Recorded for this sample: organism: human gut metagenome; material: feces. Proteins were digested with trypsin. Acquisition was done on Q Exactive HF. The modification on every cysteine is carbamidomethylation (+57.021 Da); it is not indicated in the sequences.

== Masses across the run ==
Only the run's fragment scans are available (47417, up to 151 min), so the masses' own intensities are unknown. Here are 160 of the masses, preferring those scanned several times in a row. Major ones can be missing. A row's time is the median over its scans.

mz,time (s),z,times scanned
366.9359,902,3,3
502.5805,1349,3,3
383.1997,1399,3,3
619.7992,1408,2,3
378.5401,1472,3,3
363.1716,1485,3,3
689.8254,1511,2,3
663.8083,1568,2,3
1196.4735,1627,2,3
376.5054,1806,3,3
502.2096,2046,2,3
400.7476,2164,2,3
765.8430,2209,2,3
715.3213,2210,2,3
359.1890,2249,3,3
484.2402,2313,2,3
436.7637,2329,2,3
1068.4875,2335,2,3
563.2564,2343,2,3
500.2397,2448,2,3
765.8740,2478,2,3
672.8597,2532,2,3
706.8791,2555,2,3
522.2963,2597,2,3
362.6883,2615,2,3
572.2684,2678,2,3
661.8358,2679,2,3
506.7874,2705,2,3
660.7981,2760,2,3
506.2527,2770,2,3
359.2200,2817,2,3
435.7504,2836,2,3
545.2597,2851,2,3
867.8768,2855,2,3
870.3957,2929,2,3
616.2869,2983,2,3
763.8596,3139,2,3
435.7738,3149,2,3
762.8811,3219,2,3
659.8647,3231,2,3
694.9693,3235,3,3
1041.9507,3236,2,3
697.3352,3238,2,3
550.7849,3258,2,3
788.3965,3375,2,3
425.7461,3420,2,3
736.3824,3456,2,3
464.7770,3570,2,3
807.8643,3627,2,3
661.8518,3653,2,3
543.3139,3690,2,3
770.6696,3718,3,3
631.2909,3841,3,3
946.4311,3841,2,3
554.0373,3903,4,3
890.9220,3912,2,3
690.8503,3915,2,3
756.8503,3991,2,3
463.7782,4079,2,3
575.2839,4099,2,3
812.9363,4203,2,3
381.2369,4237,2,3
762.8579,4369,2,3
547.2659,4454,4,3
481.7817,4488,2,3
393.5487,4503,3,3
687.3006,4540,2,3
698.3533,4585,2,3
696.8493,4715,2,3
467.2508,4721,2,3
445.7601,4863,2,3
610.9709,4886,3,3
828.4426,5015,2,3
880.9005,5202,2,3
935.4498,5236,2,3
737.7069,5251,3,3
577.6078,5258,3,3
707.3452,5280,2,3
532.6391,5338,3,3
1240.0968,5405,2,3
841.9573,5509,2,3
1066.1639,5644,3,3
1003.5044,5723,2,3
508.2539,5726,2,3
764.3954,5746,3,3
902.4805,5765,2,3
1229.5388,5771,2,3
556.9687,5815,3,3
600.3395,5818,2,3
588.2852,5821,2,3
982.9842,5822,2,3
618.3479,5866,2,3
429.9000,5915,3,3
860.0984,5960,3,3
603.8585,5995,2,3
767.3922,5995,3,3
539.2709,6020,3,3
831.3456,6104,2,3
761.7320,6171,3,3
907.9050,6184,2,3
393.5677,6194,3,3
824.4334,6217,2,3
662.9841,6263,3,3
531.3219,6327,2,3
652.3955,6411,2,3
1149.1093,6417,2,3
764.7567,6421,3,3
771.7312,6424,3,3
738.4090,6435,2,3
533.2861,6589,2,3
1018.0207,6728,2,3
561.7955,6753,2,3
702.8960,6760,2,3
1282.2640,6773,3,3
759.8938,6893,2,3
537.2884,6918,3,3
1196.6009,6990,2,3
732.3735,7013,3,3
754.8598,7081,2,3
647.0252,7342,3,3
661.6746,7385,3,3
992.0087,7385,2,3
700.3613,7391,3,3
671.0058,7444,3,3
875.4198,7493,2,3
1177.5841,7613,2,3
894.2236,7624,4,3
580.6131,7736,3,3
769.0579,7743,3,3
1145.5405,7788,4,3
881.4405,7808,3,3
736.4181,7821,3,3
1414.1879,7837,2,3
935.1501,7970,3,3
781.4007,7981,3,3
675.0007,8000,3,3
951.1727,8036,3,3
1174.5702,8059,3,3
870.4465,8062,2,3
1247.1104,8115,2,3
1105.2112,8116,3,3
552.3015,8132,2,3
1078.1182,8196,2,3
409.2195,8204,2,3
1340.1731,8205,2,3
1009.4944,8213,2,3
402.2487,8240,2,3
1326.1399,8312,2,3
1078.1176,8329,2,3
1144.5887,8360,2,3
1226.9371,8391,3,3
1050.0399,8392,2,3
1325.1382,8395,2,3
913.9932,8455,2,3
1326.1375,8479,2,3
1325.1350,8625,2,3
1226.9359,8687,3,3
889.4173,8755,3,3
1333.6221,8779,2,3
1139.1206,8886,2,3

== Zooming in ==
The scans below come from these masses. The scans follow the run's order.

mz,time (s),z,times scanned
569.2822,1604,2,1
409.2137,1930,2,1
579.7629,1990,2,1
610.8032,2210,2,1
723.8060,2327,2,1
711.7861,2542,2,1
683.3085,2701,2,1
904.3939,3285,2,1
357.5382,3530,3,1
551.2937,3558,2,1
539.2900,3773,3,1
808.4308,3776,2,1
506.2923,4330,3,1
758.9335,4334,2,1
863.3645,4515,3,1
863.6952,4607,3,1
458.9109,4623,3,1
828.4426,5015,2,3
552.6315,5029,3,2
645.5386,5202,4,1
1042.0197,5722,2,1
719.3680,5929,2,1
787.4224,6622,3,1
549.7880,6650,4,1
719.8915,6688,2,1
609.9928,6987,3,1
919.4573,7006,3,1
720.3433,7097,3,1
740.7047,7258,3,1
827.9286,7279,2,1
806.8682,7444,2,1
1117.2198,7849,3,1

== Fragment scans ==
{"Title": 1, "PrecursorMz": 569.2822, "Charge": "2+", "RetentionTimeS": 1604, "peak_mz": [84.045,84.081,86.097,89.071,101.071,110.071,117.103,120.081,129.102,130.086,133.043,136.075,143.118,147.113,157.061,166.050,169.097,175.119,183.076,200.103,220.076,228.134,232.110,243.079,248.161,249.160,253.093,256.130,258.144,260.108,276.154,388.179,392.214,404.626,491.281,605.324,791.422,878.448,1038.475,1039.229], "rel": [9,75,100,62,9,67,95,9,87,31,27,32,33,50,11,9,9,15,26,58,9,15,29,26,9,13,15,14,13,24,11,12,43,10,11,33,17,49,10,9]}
Fragment ions: 147.113 y_1, 248.161 y_2, 392.214 y_4, 491.281 y_5, 605.324 y_6, 791.422 y_8, 878.448 y_9, 1038.475 y_10, 260.108 b_2, 129.102 y_1-18, 130.086 y_1-17, 232.110 a_2, 388.179 SSVN internal, 84.081 Imm-K-17, 133.043 Imm-C(cam)
Best hit: VCSSVNVGSTK (0.99)

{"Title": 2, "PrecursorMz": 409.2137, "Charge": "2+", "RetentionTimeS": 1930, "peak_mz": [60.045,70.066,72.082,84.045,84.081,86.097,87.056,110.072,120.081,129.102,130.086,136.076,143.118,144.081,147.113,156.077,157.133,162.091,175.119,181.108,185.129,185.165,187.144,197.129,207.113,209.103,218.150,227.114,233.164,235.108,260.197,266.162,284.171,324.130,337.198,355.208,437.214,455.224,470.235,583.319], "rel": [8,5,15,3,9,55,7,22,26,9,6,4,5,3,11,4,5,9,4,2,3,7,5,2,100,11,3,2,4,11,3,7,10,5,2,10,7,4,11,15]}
Fragment ions: 147.113 y_1, 284.171 y_2, 355.208 y_3, 470.235 y_4, 583.319 y_5, 235.108 b_2, 129.102 y_1-18, 130.086 y_1-17, 266.162 y_2-18, 337.198 y_3-18, 60.045 a_1, 207.113 a_2, 181.108 AH-28 internal, 209.103 AH internal, 324.130 DAH internal, 437.214 LDAH internal, 84.081 Imm-K-17, 86.097 Imm-L/I, 110.072 Imm-H, 120.081 Imm-F
Best hit: SFLDAHK (0.85) / other (0.15)

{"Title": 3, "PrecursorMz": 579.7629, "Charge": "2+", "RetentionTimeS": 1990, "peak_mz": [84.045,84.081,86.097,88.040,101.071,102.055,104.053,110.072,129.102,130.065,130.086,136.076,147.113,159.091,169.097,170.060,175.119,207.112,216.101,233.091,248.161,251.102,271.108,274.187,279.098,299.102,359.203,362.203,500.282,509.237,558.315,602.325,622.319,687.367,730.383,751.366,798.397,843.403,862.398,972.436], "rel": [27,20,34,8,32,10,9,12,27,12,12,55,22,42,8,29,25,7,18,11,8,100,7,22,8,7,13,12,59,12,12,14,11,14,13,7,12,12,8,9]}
Fragment ions: 175.119 y_1, 274.187 y_2, 500.282 y_4, 843.403 y_7, 972.436 y_8, 84.045 Imm-E-18, 88.040 Imm-D, 102.055 Imm-E, 159.091 Imm-W
Best hit: WENNDPEVR (0.95)
Apparently also in the isolation window: DYQELM(ox)NTK, charge 2, m/z 579.26; its peaks: 147.113 y_1, 248.161 y_2, 279.098 b_2, 362.203 y_3, 509.237 y_4, 622.319 y_5, 751.366 y_6

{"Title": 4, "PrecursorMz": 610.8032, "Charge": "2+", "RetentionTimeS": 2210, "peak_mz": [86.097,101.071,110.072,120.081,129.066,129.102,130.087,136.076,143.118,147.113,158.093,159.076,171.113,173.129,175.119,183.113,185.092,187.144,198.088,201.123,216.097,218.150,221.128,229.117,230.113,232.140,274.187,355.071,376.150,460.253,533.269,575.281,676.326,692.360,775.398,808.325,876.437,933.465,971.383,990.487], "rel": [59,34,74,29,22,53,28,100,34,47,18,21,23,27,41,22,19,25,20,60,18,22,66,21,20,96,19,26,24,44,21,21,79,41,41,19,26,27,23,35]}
Fragment ions: 147.113 y_1, 218.150 y_2, 692.360 y_6, 229.117 b_2, 129.102 y_1-18, 130.087 y_1-17, 201.123 a_2, 376.150 PN(deam)Y internal, 110.072 Imm-H, 136.076 Imm-Y
Best hit: EVYHPN(deam)YVAK (0.50) / other (0.50)

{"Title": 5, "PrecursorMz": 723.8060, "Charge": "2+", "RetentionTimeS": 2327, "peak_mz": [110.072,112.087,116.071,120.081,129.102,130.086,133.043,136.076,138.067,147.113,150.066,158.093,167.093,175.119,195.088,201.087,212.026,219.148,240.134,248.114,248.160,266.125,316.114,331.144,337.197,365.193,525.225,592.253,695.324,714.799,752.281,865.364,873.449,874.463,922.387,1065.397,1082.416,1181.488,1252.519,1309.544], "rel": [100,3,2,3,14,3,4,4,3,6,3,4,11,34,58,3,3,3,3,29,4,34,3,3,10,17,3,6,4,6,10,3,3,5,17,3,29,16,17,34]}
Fragment ions: 175.119 y_1, 592.253 y_5, 752.281 y_6, 865.364 y_7, 922.387 y_8, 1082.416 y_9, 1181.488 y_10, 1252.519 y_11, 1309.544 y_12, 195.088 b_2, 266.125 b_3, 365.193 b_4, 525.225 b_5, 695.324 b_7, 158.093 y_1-17, 1065.397 y_9-17, 248.114 b_3-18, 167.093 a_2, 337.197 a_4, 714.799 parent-18^2+, 331.144 AVC internal, 110.072 Imm-H, 112.087 Imm-R-17, 133.043 Imm-C(cam)
Best hit: HGAVCGLCGNMDR (0.99)

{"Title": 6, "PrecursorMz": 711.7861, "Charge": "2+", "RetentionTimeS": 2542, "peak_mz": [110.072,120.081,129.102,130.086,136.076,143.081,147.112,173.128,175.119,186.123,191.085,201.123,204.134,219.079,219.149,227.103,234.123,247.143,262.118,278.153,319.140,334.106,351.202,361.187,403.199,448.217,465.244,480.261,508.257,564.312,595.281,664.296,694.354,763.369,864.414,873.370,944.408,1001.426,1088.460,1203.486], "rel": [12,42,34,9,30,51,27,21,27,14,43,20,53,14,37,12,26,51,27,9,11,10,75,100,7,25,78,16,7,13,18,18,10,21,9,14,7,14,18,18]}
Fragment ions: no ion series assigned
Best hit: not identified

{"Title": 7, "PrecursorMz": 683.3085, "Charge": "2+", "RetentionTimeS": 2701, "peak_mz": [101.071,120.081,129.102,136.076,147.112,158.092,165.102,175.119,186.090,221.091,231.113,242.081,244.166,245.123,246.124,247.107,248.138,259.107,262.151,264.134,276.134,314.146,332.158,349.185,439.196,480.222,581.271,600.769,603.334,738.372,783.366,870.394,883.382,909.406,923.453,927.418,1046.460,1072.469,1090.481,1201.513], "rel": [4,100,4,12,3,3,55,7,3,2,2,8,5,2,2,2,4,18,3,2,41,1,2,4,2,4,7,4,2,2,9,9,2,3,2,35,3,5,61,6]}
Fragment ions: 175.119 y_1, 262.151 y_2, 349.185 y_3, 480.222 y_4, 581.271 y_5, 783.366 y_7, 870.394 y_8, 927.418 y_9, 1090.481 y_10, 276.134 b_2, 439.196 b_3, 158.092 y_1-17, 245.123 y_2-17, 332.158 y_3-17, 909.406 y_9-18, 1072.469 y_10-18, 1201.513 y_11-17, 600.769 y_11-18^2+, 259.107 b_2-17, 248.138 a_2, 221.091 YG internal, 101.071 Imm-Q, 120.081 Imm-F, 136.076 Imm-Y
Best hit: FQYGSTTTMSSR (0.99)

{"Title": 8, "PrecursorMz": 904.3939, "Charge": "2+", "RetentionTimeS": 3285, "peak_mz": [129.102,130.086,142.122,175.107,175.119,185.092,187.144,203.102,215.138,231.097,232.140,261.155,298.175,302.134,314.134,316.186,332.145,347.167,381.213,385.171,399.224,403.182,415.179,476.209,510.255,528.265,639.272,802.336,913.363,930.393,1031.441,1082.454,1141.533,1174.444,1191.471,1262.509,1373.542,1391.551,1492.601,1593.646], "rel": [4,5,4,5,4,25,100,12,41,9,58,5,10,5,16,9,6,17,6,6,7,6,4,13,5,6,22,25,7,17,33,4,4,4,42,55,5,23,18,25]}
Fragment ions: 175.119 y_1, 232.140 y_2, 347.167 y_3, 476.209 y_4, 639.272 y_5, 802.336 y_6, 930.393 y_7, 1031.441 y_8, 1191.471 y_9, 1262.509 y_10, 1391.551 y_11, 1492.601 y_12, 1593.646 y_13, 215.138 b_2, 316.186 b_3, 913.363 y_7-17, 1174.444 y_9-17, 1373.542 y_11-18, 298.175 b_3-18, 399.224 b_4-18, 528.265 b_5-18, 187.144 a_2, 175.107 TT-28 internal, 185.092 TT-18 internal, 203.102 TT internal, 231.097 TE internal, 302.134 TEA internal, 314.134 TTE-18 internal, 332.145 TTE internal, 403.182 TTEA internal
Best hit: TITTEACTQYYEDGR (0.99)

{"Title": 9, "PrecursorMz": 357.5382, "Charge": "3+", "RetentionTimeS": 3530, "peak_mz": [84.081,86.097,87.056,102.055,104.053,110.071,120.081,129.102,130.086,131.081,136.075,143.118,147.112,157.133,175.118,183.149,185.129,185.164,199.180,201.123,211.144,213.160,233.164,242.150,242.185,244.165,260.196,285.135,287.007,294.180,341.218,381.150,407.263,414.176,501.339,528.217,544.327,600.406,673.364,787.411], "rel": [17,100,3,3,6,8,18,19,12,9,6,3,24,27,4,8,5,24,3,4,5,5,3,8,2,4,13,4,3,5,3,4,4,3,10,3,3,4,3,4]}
Fragment ions: 147.112 y_1, 260.196 y_2, 407.263 y_3, 544.327 y_4, 673.364 y_5, 787.411 y_6, 185.129 b_2, 129.102 y_1-18, 130.086 y_1-17, 242.185 y_2-18, 157.133 a_2, 185.164 LV-28 internal, 213.160 LV internal, 285.135 HF internal, 381.150 NEH internal, 414.176 EHF internal, 528.217 NEHF internal, 84.081 Imm-K-17, 86.097 Imm-L/I, 87.056 Imm-N, 102.055 Imm-E, 110.071 Imm-H, 120.081 Imm-F
Best hit: ALVNEHFLK (0.99)

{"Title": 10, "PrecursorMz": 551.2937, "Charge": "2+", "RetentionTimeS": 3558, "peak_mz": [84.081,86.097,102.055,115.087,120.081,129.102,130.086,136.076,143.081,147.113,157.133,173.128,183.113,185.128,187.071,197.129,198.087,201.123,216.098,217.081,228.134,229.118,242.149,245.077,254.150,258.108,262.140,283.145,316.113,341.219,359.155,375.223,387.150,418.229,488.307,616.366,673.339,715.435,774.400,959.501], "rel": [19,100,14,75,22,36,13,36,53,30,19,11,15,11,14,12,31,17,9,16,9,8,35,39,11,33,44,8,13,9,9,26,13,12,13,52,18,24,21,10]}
Fragment ions: 147.113 y_1, 262.140 y_2, 375.223 y_3, 488.307 y_4, 616.366 y_6, 715.435 y_7, 959.501 y_9, 143.081 b_2, 258.108 b_3, 387.150 b_4, 129.102 y_1-18, 130.086 y_1-17, 115.087 a_2, 359.155 a_4, 157.133 AL-28 internal, 185.128 AL internal, 187.071 AD internal, 201.123 EV-28 internal, 217.081 DE-28 internal, 228.134 VGA internal, 229.118 EV internal, 242.149 GAL internal, 245.077 DE internal, 316.113 ADE internal, 341.219 VGAL internal, 84.081 Imm-K-17, 86.097 Imm-L/I, 102.055 Imm-E
Best hit: AADEVGALIDK (0.99)

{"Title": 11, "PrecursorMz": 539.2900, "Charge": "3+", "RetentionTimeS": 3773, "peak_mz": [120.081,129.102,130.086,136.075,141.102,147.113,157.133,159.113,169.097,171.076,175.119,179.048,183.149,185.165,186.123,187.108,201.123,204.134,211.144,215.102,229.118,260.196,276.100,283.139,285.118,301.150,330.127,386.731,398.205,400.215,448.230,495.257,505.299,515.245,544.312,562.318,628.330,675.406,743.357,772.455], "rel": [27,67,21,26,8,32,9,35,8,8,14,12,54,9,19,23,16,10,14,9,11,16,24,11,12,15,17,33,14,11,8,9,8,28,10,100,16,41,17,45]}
Fragment ions: 147.113 y_1, 260.196 y_2, 505.299 y_5, 562.318 y_6, 675.406 y_7, 772.455 y_8, 386.731 y_8^2+, 186.123 b_2, 301.150 b_3, 400.215 b_4, 515.245 b_5, 628.330 b_6, 743.357 b_7, 129.102 y_1-18, 130.086 y_1-17, 201.123 y_4-17^2+, 544.312 y_6-18, 169.097 b_2-17, 283.139 b_3-18, 183.149 PI-28 internal, 187.108 DV-28 internal, 211.144 PI internal, 215.102 DV internal, 229.118 DI internal, 330.127 DVD internal
Best hit: GKDVDIDTPIGSGTIK (0.99)

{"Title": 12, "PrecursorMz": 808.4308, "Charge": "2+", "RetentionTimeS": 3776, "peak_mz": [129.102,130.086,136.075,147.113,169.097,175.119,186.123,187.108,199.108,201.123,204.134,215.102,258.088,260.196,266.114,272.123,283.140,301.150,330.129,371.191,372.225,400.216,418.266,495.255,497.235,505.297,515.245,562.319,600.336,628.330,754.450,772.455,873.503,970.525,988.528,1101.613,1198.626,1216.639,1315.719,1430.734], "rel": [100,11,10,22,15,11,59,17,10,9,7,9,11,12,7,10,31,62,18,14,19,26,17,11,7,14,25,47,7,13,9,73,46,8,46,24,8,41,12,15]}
Same neutral mass as scan 11, at another charge and at about the same time. Shared peaks include scan 11's b_4, b_5, b_6, y_1, y_2, y_5, y_6 and y_8.
Fragment ions: 147.113 y_1, 260.196 y_2, 418.266 y_4, 505.297 y_5, 562.319 y_6, 772.455 y_8, 873.503 y_9, 988.528 y_10, 1101.613 y_11, 1216.639 y_12, 1315.719 y_13, 1430.734 y_14, 186.123 b_2, 301.150 b_3, 400.216 b_4, 515.245 b_5, 628.330 b_6, 129.102 y_1-18, 130.086 y_1-17, 754.450 y_8-18, 970.525 y_10-18, 1198.626 y_12-18, 169.097 b_2-17, 283.140 b_3-18, 497.235 b_5-18, 372.225 a_4, 600.336 a_6, 187.108 DV-28 internal, 199.108 TP internal, 215.102 DV internal, 330.129 DVD internal
Best hit: GKDVDIDTPIGSGTIK (0.99)

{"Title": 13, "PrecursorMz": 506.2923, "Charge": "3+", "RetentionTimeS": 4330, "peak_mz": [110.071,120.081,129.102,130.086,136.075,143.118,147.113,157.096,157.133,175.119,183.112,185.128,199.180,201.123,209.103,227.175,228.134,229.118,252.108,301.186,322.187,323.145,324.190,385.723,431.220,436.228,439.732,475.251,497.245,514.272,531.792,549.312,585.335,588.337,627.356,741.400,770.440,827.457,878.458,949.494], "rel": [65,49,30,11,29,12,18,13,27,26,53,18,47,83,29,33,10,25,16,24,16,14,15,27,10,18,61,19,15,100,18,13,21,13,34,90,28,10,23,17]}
Fragment ions: 175.119 y_1, 514.272 y_4, 627.356 y_5, 741.400 y_6, 878.458 y_7, 439.732 y_7^2+, 949.494 y_8, 475.251 y_8^2+, 531.792 y_9^2+, 588.337 y_10^2+, 229.118 b_2, 497.245 y_4-17, 431.220 y_7-17^2+, 324.190 b_3-18, 201.123 a_2, 157.133 LA-28 internal, 185.128 LA internal, 199.180 LL-28 internal, 209.103 AH internal, 227.175 LL internal, 228.134 NL internal, 252.108 HN internal, 322.187 LAH internal, 323.145 AHN internal, 436.228 LAHN internal, 110.071 Imm-H
Best hit: EVLLLAHNLPQNR (0.99)

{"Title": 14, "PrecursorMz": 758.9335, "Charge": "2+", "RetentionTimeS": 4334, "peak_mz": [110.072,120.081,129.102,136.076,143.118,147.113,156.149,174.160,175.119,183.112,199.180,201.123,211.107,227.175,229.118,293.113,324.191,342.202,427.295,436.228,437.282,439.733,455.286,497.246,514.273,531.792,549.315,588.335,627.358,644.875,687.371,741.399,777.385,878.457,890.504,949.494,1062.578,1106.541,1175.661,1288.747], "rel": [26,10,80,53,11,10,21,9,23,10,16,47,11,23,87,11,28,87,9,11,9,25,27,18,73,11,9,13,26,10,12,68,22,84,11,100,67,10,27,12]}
Same neutral mass as scan 13, at another charge and at about the same time. The peaks in common include scan 13's y_4, y_5, y_6, y_7, y_7^2+, y_8, y_9^2+ and y_10^2+.
Fragment ions: 175.119 y_1, 514.273 y_4, 627.358 y_5, 741.399 y_6, 878.457 y_7, 439.733 y_7^2+, 949.494 y_8, 1062.578 y_9, 531.792 y_9^2+, 1175.661 y_10, 588.335 y_10^2+, 1288.747 y_11, 644.875 y_11^2+, 229.118 b_2, 342.202 b_3, 455.286 b_4, 890.504 b_8, 497.246 y_4-17, 211.107 b_2-18, 324.191 b_3-18, 201.123 a_2, 199.180 LL-28 internal, 227.175 LL internal, 436.228 LAHN internal, 110.072 Imm-H
Best hit: EVLLLAHNLPQNR (0.99)

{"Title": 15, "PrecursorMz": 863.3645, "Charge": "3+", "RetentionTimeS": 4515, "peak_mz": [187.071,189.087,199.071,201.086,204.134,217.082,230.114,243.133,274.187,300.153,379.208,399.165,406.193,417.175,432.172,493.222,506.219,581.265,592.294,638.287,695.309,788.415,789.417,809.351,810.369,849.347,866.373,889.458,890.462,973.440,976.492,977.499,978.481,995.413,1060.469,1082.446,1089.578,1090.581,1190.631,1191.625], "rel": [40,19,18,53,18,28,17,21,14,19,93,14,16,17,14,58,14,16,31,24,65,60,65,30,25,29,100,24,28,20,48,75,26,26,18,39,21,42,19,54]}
Fragment ions: 379.208 y_3, 581.265 y_5, 638.287 y_6, 695.309 y_7, 809.351 y_8, 866.373 y_9, 995.413 y_10, 1082.446 y_11, 187.071 b_2, 300.153 b_3, 973.440 b_8, 1060.469 b_9, 849.347 y_9-17, 189.087 ST internal, 199.071 SE-18 internal, 217.082 SE internal, 243.133 EL internal, 432.172 MHY internal
Best hit: GELEIMHYSTSEESEGNGGSDGFR (0.99)

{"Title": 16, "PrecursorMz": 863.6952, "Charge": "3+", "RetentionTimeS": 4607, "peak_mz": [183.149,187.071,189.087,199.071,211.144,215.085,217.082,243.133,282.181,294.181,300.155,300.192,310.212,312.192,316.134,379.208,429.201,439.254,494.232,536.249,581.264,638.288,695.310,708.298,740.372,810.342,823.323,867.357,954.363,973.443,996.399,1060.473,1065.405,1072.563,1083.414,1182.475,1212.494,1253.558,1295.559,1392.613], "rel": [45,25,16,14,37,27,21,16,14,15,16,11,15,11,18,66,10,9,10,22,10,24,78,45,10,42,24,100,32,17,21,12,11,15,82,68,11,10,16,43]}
Relative to scan 15, the neutral mass is about 0.99 Da heavier. Recurring here: that scan's b_2, b_3, b_8, b_9, y_3, y_5, y_6 and y_7. Moved by the same mass: that scan's y_8 to 810.342, y_9 to 867.357, y_10 to 996.399.
Fragment ions: 379.208 y_3, 494.232 y_4, 581.264 y_5, 638.288 y_6, 695.310 y_7, 810.342 y_8, 867.357 y_9, 996.399 y_10, 187.071 b_2, 300.155 b_3, 429.201 b_4, 973.443 b_8, 1060.473 b_9, 189.087 ST internal, 199.071 SE-18 internal, 217.082 SE internal, 243.133 EL internal
Best hit: GELEIMHYSTSEESEGN(deam)GGSDGFR (0.99)

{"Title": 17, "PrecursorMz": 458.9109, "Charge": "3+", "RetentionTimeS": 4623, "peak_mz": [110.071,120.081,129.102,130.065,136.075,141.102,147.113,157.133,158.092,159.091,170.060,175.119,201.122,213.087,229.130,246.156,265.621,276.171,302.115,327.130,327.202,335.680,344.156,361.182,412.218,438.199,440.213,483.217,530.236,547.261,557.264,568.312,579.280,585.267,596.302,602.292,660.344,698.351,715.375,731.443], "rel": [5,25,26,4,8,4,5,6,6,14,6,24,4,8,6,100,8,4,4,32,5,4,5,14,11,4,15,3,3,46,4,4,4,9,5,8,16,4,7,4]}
Fragment ions: no ion series assigned
Best hit: no confident match

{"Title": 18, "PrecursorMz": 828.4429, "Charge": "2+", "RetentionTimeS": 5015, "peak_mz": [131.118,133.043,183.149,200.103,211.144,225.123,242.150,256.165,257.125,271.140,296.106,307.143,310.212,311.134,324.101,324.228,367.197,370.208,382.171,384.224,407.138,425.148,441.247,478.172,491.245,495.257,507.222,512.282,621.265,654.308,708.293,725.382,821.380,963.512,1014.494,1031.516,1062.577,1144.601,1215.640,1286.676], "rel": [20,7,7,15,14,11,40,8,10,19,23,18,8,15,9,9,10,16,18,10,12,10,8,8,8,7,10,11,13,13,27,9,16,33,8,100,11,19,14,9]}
Fragment ions: 307.143 y_2, 507.222 y_4, 621.265 y_5, 708.293 y_6, 821.380 y_7, 1031.516 y_9, 1144.601 y_10, 1215.640 y_11, 1286.676 y_12, 242.150 b_2, 370.208 b_3, 441.247 b_4, 512.282 b_5, 1014.494 y_9-17, 225.123 b_2-17, 495.257 b_5-17, 183.149 LP-28 internal, 200.103 QA internal, 211.144 LP internal, 256.165 AAL internal, 257.125 QQ internal, 271.140 QAA internal, 324.228 LPL internal, 384.224 QAAL internal, 133.043 Imm-C(cam)
Best hit: LQQAALPLLSNAECK (0.99)
Apparently also in the isolation window: CYTAVVPLVYGGETK, charge 2, m/z 828.92; its peaks: 324.101 b_2, 425.148 b_3, 491.245 y_5, 654.308 y_6, 963.512 y_9, 1062.577 y_10

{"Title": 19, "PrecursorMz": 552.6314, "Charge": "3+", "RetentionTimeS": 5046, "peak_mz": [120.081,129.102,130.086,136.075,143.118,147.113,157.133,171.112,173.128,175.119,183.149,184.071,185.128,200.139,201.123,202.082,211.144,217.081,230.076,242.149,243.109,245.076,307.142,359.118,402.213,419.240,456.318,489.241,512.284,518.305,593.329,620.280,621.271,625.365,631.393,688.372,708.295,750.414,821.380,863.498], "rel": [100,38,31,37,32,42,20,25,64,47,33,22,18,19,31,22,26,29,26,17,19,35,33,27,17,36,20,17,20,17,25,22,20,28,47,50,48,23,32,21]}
The same neutral mass as scan 18, in a different charge state. Shared peaks include scan 18's b_2, b_5, y_2, y_6 and y_7.
Fragment ions: 147.113 y_1, 307.142 y_2, 708.295 y_6, 821.380 y_7, 242.149 b_2, 512.284 b_5, 625.365 b_6, 129.102 y_1-18, 130.086 y_1-17
Best hit: LQQAALPLLSNAECK (0.99)

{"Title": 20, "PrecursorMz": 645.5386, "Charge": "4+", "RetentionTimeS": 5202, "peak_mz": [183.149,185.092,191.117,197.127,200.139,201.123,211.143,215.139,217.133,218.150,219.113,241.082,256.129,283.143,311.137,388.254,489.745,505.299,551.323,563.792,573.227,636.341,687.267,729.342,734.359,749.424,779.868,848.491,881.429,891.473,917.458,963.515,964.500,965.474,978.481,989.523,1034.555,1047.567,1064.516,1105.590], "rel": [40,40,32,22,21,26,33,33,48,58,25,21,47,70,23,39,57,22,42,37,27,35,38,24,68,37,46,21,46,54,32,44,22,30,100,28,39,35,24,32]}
Fragment ions: 218.150 y_2, 388.254 y_4, 551.323 y_5, 989.523 y_9, 563.792 y_10^2+, 729.342 y_13^2+, 779.868 y_14^2+, 200.139 y_2-18, 201.123 y_2-17, 241.082 b_2-17, 311.137 b_3-18, 573.227 b_5-18, 687.267 b_6-18
Best hit: QEAFDNWETTDDHGMHIYGIAK with an M+1 precursor (0.90)

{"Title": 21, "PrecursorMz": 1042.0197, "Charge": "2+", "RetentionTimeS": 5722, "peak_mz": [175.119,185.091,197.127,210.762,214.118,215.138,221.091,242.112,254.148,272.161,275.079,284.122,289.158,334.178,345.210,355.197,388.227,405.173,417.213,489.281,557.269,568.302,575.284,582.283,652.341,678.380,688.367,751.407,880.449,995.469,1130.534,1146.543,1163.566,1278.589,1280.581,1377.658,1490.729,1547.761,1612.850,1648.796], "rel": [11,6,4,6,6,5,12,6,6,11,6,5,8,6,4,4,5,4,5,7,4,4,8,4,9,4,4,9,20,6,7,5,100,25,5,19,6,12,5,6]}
Fragment ions: 175.119 y_1, 289.158 y_2, 388.227 y_3, 489.281 y_4, 652.341 y_5, 751.407 y_6, 880.449 y_7, 995.469 y_8, 1163.566 y_10, 582.283 y_10^2+, 1278.589 y_11, 1377.658 y_12, 1490.729 y_13, 1547.761 y_14, 1648.796 y_15, 221.091 b_2, 334.178 b_3, 1146.543 y_10-17, 417.213 b_4-18, 575.284 b_6-18, 688.367 b_7-18, 197.127 LT-18 internal, 214.118 VN internal, 215.138 LT internal, 254.148 GLT-18 internal, 272.161 GLT internal, 284.122 DPA internal
Best hit: YGLTTGLVDPADEVYTVNR (0.99)

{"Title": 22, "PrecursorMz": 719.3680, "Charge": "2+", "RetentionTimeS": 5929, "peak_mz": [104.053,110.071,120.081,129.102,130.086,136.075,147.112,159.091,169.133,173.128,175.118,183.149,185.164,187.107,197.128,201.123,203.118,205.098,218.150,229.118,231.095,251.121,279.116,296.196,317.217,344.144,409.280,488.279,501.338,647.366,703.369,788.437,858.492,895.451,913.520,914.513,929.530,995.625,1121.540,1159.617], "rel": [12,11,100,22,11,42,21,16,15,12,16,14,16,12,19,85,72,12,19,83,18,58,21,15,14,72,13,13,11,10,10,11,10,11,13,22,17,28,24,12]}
Fragment ions: 147.112 y_1, 218.150 y_2, 317.217 y_3, 501.338 y_5, 858.492 y_8, 929.530 y_9, 1159.617 y_11, 279.116 b_2, 129.102 y_1-18, 130.086 y_1-17, 201.123 y_2-17, 251.121 a_2, 229.118 LD internal, 231.095 TE internal, 104.053 Imm-M, 120.081 Imm-F
Best hit: FMTEAELDALVAK (0.99)

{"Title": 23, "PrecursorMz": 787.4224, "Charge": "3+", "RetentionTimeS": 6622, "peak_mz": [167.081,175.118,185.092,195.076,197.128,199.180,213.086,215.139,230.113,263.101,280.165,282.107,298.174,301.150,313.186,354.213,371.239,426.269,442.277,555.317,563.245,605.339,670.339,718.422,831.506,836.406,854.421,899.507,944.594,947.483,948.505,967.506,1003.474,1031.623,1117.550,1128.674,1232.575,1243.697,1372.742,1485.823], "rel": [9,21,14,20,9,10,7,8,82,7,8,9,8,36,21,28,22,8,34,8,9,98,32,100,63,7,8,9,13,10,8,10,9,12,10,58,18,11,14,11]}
Fragment ions: 175.118 y_1, 371.239 y_3, 442.277 y_4, 605.339 y_5, 718.422 y_6, 831.506 y_7, 944.594 y_8, 1031.623 y_9, 1128.674 y_10, 1243.697 y_11, 1372.742 y_12, 1485.823 y_13, 899.507 y_16^2+, 230.113 b_2, 301.150 b_3, 563.245 b_5, 1117.550 b_10, 1232.575 b_11, 354.213 y_3-17, 948.505 y_17-17^2+, 213.086 b_2-17, 167.081 PS-18 internal, 185.092 PS internal, 197.128 PV internal, 263.101 FD internal, 280.165 PSL-18 internal, 298.174 PSL internal, 313.186 PSK internal, 426.269 PSKL internal, 670.339 PSKLED internal
Best hit: TQAFDPSKLEDPSLIIYAPVR (0.99)

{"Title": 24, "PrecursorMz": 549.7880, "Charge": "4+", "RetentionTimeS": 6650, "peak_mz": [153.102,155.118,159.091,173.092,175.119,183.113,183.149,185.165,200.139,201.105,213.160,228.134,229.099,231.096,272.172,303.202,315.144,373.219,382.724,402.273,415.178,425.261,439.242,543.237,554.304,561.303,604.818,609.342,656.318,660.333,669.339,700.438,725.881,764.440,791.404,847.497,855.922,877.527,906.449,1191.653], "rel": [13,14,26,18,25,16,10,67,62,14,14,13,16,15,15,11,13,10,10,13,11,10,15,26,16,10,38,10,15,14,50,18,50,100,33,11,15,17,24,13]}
Fragment ions: 175.119 y_1, 373.219 y_3, 439.242 y_7^2+, 561.303 y_9^2+, 604.818 y_10^2+, 669.339 y_11^2+, 725.881 y_12^2+, 791.404 y_13^2+, 855.922 y_14^2+, 906.449 y_15^2+, 213.160 b_2, 609.342 y_5-17, 660.333 y_11-18^2+, 185.165 a_2, 173.092 TA internal, 231.096 TE internal
Best hit: VITATEMLESMIHNPRPTR (0.99)

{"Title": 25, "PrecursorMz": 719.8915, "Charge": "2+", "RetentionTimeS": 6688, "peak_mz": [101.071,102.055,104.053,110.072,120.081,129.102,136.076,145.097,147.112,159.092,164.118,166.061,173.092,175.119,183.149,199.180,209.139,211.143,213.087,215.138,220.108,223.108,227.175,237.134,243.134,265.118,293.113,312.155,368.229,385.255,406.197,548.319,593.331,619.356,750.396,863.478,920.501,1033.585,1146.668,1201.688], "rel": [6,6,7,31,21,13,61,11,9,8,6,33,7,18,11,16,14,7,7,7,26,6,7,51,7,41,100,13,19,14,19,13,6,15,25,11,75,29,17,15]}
Fragment ions: 175.119 y_1, 385.255 y_3, 548.319 y_4, 619.356 y_5, 750.396 y_6, 863.478 y_7, 920.501 y_8, 1033.585 y_9, 1146.668 y_10, 293.113 b_2, 406.197 b_3, 368.229 y_3-17, 265.118 a_2, 183.149 PI-28 internal, 199.180 LI-28 internal, 211.143 PI internal, 215.138 EL-28 internal, 227.175 LI internal, 243.134 EL internal, 102.055 Imm-E, 104.053 Imm-M, 136.076 Imm-Y
Best hit: YELIGLMAYPIR (0.99)

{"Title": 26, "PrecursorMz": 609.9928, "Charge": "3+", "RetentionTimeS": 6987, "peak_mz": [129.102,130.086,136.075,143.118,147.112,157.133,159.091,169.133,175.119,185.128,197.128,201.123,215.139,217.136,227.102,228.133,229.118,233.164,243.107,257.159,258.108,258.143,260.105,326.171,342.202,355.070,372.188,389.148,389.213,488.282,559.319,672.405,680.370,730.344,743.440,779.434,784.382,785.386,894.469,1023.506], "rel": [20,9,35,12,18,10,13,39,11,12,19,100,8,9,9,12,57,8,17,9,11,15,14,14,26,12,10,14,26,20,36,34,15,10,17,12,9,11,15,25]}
Fragment ions: no ion series assigned
Best hit: no reliable match

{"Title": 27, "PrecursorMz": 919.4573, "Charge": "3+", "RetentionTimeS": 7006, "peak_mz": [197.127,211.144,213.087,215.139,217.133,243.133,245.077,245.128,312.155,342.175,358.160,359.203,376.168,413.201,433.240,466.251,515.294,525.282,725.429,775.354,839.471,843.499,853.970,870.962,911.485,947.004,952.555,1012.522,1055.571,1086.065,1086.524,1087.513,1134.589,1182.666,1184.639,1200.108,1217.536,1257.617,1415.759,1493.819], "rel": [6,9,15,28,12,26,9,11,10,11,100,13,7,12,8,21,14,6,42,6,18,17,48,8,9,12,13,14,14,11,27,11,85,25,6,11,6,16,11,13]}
Fragment ions: 359.203 y_3, 515.294 y_5, 725.429 y_7, 839.471 y_8, 952.555 y_9, 1182.666 y_11, 1493.819 y_14, 853.970 y_16^2+, 911.485 y_17^2+, 947.004 y_18^2+, 1012.522 y_19^2+, 1086.065 y_20^2+, 1134.589 y_21^2+, 1200.108 y_22^2+, 1257.617 y_23^2+, 243.133 b_2, 358.160 b_3, 342.175 y_3-17, 215.139 a_2, 197.127 PV internal, 211.144 PL internal, 217.133 PF-28 internal, 245.077 ED internal, 245.128 PF internal, 312.155 PVD internal, 376.168 MPF internal
Best hit: LEDMPFMADGRPVDMVLNPLGVPSR (0.99)

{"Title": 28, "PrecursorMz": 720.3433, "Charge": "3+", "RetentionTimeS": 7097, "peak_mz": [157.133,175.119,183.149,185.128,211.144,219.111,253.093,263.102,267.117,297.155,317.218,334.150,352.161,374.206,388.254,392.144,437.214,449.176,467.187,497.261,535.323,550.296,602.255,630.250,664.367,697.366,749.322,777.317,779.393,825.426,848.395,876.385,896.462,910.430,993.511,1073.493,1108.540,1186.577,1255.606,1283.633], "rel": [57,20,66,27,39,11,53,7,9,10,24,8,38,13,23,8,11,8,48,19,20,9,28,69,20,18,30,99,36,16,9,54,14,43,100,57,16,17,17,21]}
Fragment ions: 317.218 y_3, 388.254 y_4, 535.323 y_5, 664.367 y_6, 779.393 y_7, 910.430 y_8, 1073.493 y_9, 1186.577 y_10, 1283.633 y_11, 253.093 b_2, 352.161 b_3, 467.187 b_4, 630.250 b_5, 777.317 b_6, 876.385 b_7, 334.150 b_3-18, 449.176 b_4-18, 602.255 a_5, 749.322 a_6, 848.395 a_7, 183.149 PL-28 internal, 211.144 PL internal, 219.111 FA internal, 374.206 PLY internal, 392.144 DEF internal
Best hit: DHVDYFVPLYMDEFAGLK (0.99)

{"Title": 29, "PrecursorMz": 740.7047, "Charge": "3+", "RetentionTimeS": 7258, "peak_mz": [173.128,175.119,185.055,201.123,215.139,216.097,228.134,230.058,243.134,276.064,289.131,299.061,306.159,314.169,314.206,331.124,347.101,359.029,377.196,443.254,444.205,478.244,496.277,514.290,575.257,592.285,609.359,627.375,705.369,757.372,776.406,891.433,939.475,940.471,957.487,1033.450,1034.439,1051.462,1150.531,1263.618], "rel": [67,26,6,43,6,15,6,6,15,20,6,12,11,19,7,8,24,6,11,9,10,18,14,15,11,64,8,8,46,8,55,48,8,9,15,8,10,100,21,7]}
Fragment ions: 175.119 y_1, 306.159 y_2, 377.196 y_3, 478.244 y_4, 592.285 y_5, 705.369 y_6, 776.406 y_7, 891.433 y_8, 1051.462 y_9, 1150.531 y_10, 1263.618 y_11, 201.123 b_2, 314.206 b_3, 443.254 b_4, 514.290 b_5, 627.375 b_6, 957.487 b_9, 289.131 y_2-17, 575.257 y_5-17, 1033.450 y_9-18, 1034.439 y_9-17, 496.277 b_5-18, 609.359 b_6-18, 939.475 b_9-18, 173.128 a_2, 215.139 LE-28 internal, 216.097 NT internal, 228.134 LN internal, 243.134 LE internal, 276.064 CD internal, 314.169 LEA internal, 331.124 NTD internal, 347.101 CDA internal, 444.205 LNTD internal
Best hit: TVLEALNTDLVCDAINTAMR (0.99)

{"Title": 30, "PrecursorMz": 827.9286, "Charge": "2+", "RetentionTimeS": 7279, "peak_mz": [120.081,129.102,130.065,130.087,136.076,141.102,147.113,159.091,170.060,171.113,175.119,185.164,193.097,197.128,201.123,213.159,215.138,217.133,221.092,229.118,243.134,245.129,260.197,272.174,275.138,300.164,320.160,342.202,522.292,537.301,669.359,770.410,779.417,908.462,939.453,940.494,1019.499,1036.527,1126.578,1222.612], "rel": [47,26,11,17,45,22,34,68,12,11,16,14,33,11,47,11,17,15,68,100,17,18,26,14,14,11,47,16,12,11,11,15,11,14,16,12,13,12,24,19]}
Fragment ions: 147.113 y_1, 260.197 y_2, 537.301 y_4, 779.417 y_6, 908.462 y_7, 1036.527 y_8, 1222.612 y_9, 221.092 b_2, 320.160 b_3, 129.102 y_1-18, 130.087 y_1-17, 1019.499 y_8-17, 193.097 a_2, 185.164 VI-28 internal, 213.159 VI internal, 215.138 EL-28 internal, 243.134 EL internal, 136.076 Imm-Y, 159.091 Imm-W
Best hit: GYVIWQELENYIK (0.99)

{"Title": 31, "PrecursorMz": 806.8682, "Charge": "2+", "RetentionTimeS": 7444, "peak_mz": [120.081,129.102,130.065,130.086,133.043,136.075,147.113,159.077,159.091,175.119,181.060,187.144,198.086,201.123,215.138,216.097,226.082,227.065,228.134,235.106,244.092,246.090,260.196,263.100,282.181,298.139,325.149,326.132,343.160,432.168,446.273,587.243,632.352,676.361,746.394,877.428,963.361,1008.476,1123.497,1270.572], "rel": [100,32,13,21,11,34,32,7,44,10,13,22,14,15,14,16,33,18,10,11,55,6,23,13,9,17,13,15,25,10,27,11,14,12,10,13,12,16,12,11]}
Fragment ions: 147.113 y_1, 260.196 y_2, 446.273 y_3, 632.352 y_4, 746.394 y_5, 877.428 y_6, 1008.476 y_7, 1123.497 y_8, 1270.572 y_9, 244.092 b_2, 343.160 b_3, 129.102 y_1-18, 130.086 y_1-17, 226.082 b_2-18, 227.065 b_2-17, 325.149 b_3-18, 326.132 b_3-17, 587.243 b_5-18, 963.361 b_8-18, 216.097 a_2, 235.106 FD-28 internal, 246.090 MN internal, 263.100 FD internal, 432.168 MNW internal, 120.081 Imm-F, 159.091 Imm-W
Best hit: QDVFDMMNWWLK (0.99)

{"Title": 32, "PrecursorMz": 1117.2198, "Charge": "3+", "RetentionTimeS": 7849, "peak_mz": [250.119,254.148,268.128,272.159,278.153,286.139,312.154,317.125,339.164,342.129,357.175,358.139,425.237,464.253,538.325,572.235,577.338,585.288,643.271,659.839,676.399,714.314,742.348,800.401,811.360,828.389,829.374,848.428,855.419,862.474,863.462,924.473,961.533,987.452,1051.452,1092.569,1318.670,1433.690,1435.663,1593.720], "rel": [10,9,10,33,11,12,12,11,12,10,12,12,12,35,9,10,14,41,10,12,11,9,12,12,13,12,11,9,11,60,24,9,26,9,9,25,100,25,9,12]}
Fragment ions: 278.153 y_2, 464.253 y_4, 577.338 y_5, 676.399 y_6, 862.474 y_8, 961.533 y_9, 1092.569 y_10, 1318.670 y_12, 659.839 y_12^2+, 1433.690 y_13, 272.159 b_3, 828.389 b_8, 800.401 y_15-18^2+, 254.148 b_3-18, 811.360 b_8-17, 268.128 PTS-18 internal, 286.139 PTS internal, 312.154 PDV internal, 317.125 AMN internal, 342.129 DEP internal, 357.175 PTSA internal, 358.139 PEM internal, 425.237 PDVI internal, 538.325 PDVIL internal, 585.288 PTSALD internal, 643.271 PEMVGE internal
Best hit: SLAMNPDVILFDEPTSALDPEMVGEVLSVMK with an M+2 precursor (0.75) / SLAMN(deam)PDVILFDEPTSALDPEMVGEVLSVMK with an M+1 precursor (0.15)

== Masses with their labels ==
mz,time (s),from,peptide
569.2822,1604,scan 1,VCSSVNVGSTK
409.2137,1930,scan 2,SFLDAHK
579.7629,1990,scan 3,WENNDPEVR
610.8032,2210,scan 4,EVYHPN(deam)YVAK (uncertain)
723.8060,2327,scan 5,HGAVCGLCGNMDR
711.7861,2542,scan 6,unassigned
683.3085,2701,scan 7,FQYGSTTTMSSR
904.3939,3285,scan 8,TITTEACTQYYEDGR
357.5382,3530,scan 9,ALVNEHFLK
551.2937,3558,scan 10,AADEVGALIDK
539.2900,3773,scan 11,GKDVDIDTPIGSGTIK
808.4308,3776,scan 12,GKDVDIDTPIGSGTIK
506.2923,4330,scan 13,EVLLLAHNLPQNR
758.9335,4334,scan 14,EVLLLAHNLPQNR
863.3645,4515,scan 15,GELEIMHYSTSEESEGNGGSDGFR
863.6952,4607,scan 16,GELEIMHYSTSEESEGN(deam)GGSDGFR
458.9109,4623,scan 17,unassigned
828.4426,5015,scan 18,LQQAALPLLSNAECK
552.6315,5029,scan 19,LQQAALPLLSNAECK
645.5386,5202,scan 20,QEAFDNWETTDDHGMHIYGIAK with an M+1 precursor
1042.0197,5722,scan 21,YGLTTGLVDPADEVYTVNR
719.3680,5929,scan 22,FMTEAELDALVAK
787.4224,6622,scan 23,TQAFDPSKLEDPSLIIYAPVR
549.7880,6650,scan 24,VITATEMLESMIHNPRPTR
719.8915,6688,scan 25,YELIGLMAYPIR
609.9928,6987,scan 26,unassigned
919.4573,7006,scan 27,LEDMPFMADGRPVDMVLNPLGVPSR
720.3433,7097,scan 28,DHVDYFVPLYMDEFAGLK
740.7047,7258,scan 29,TVLEALNTDLVCDAINTAMR
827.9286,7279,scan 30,GYVIWQELENYIK
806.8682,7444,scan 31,QDVFDMMNWWLK
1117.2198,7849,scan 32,SLAMNPDVILFDEPTSALDPEMVGEVLSVMK with an M+2 precursor (uncertain)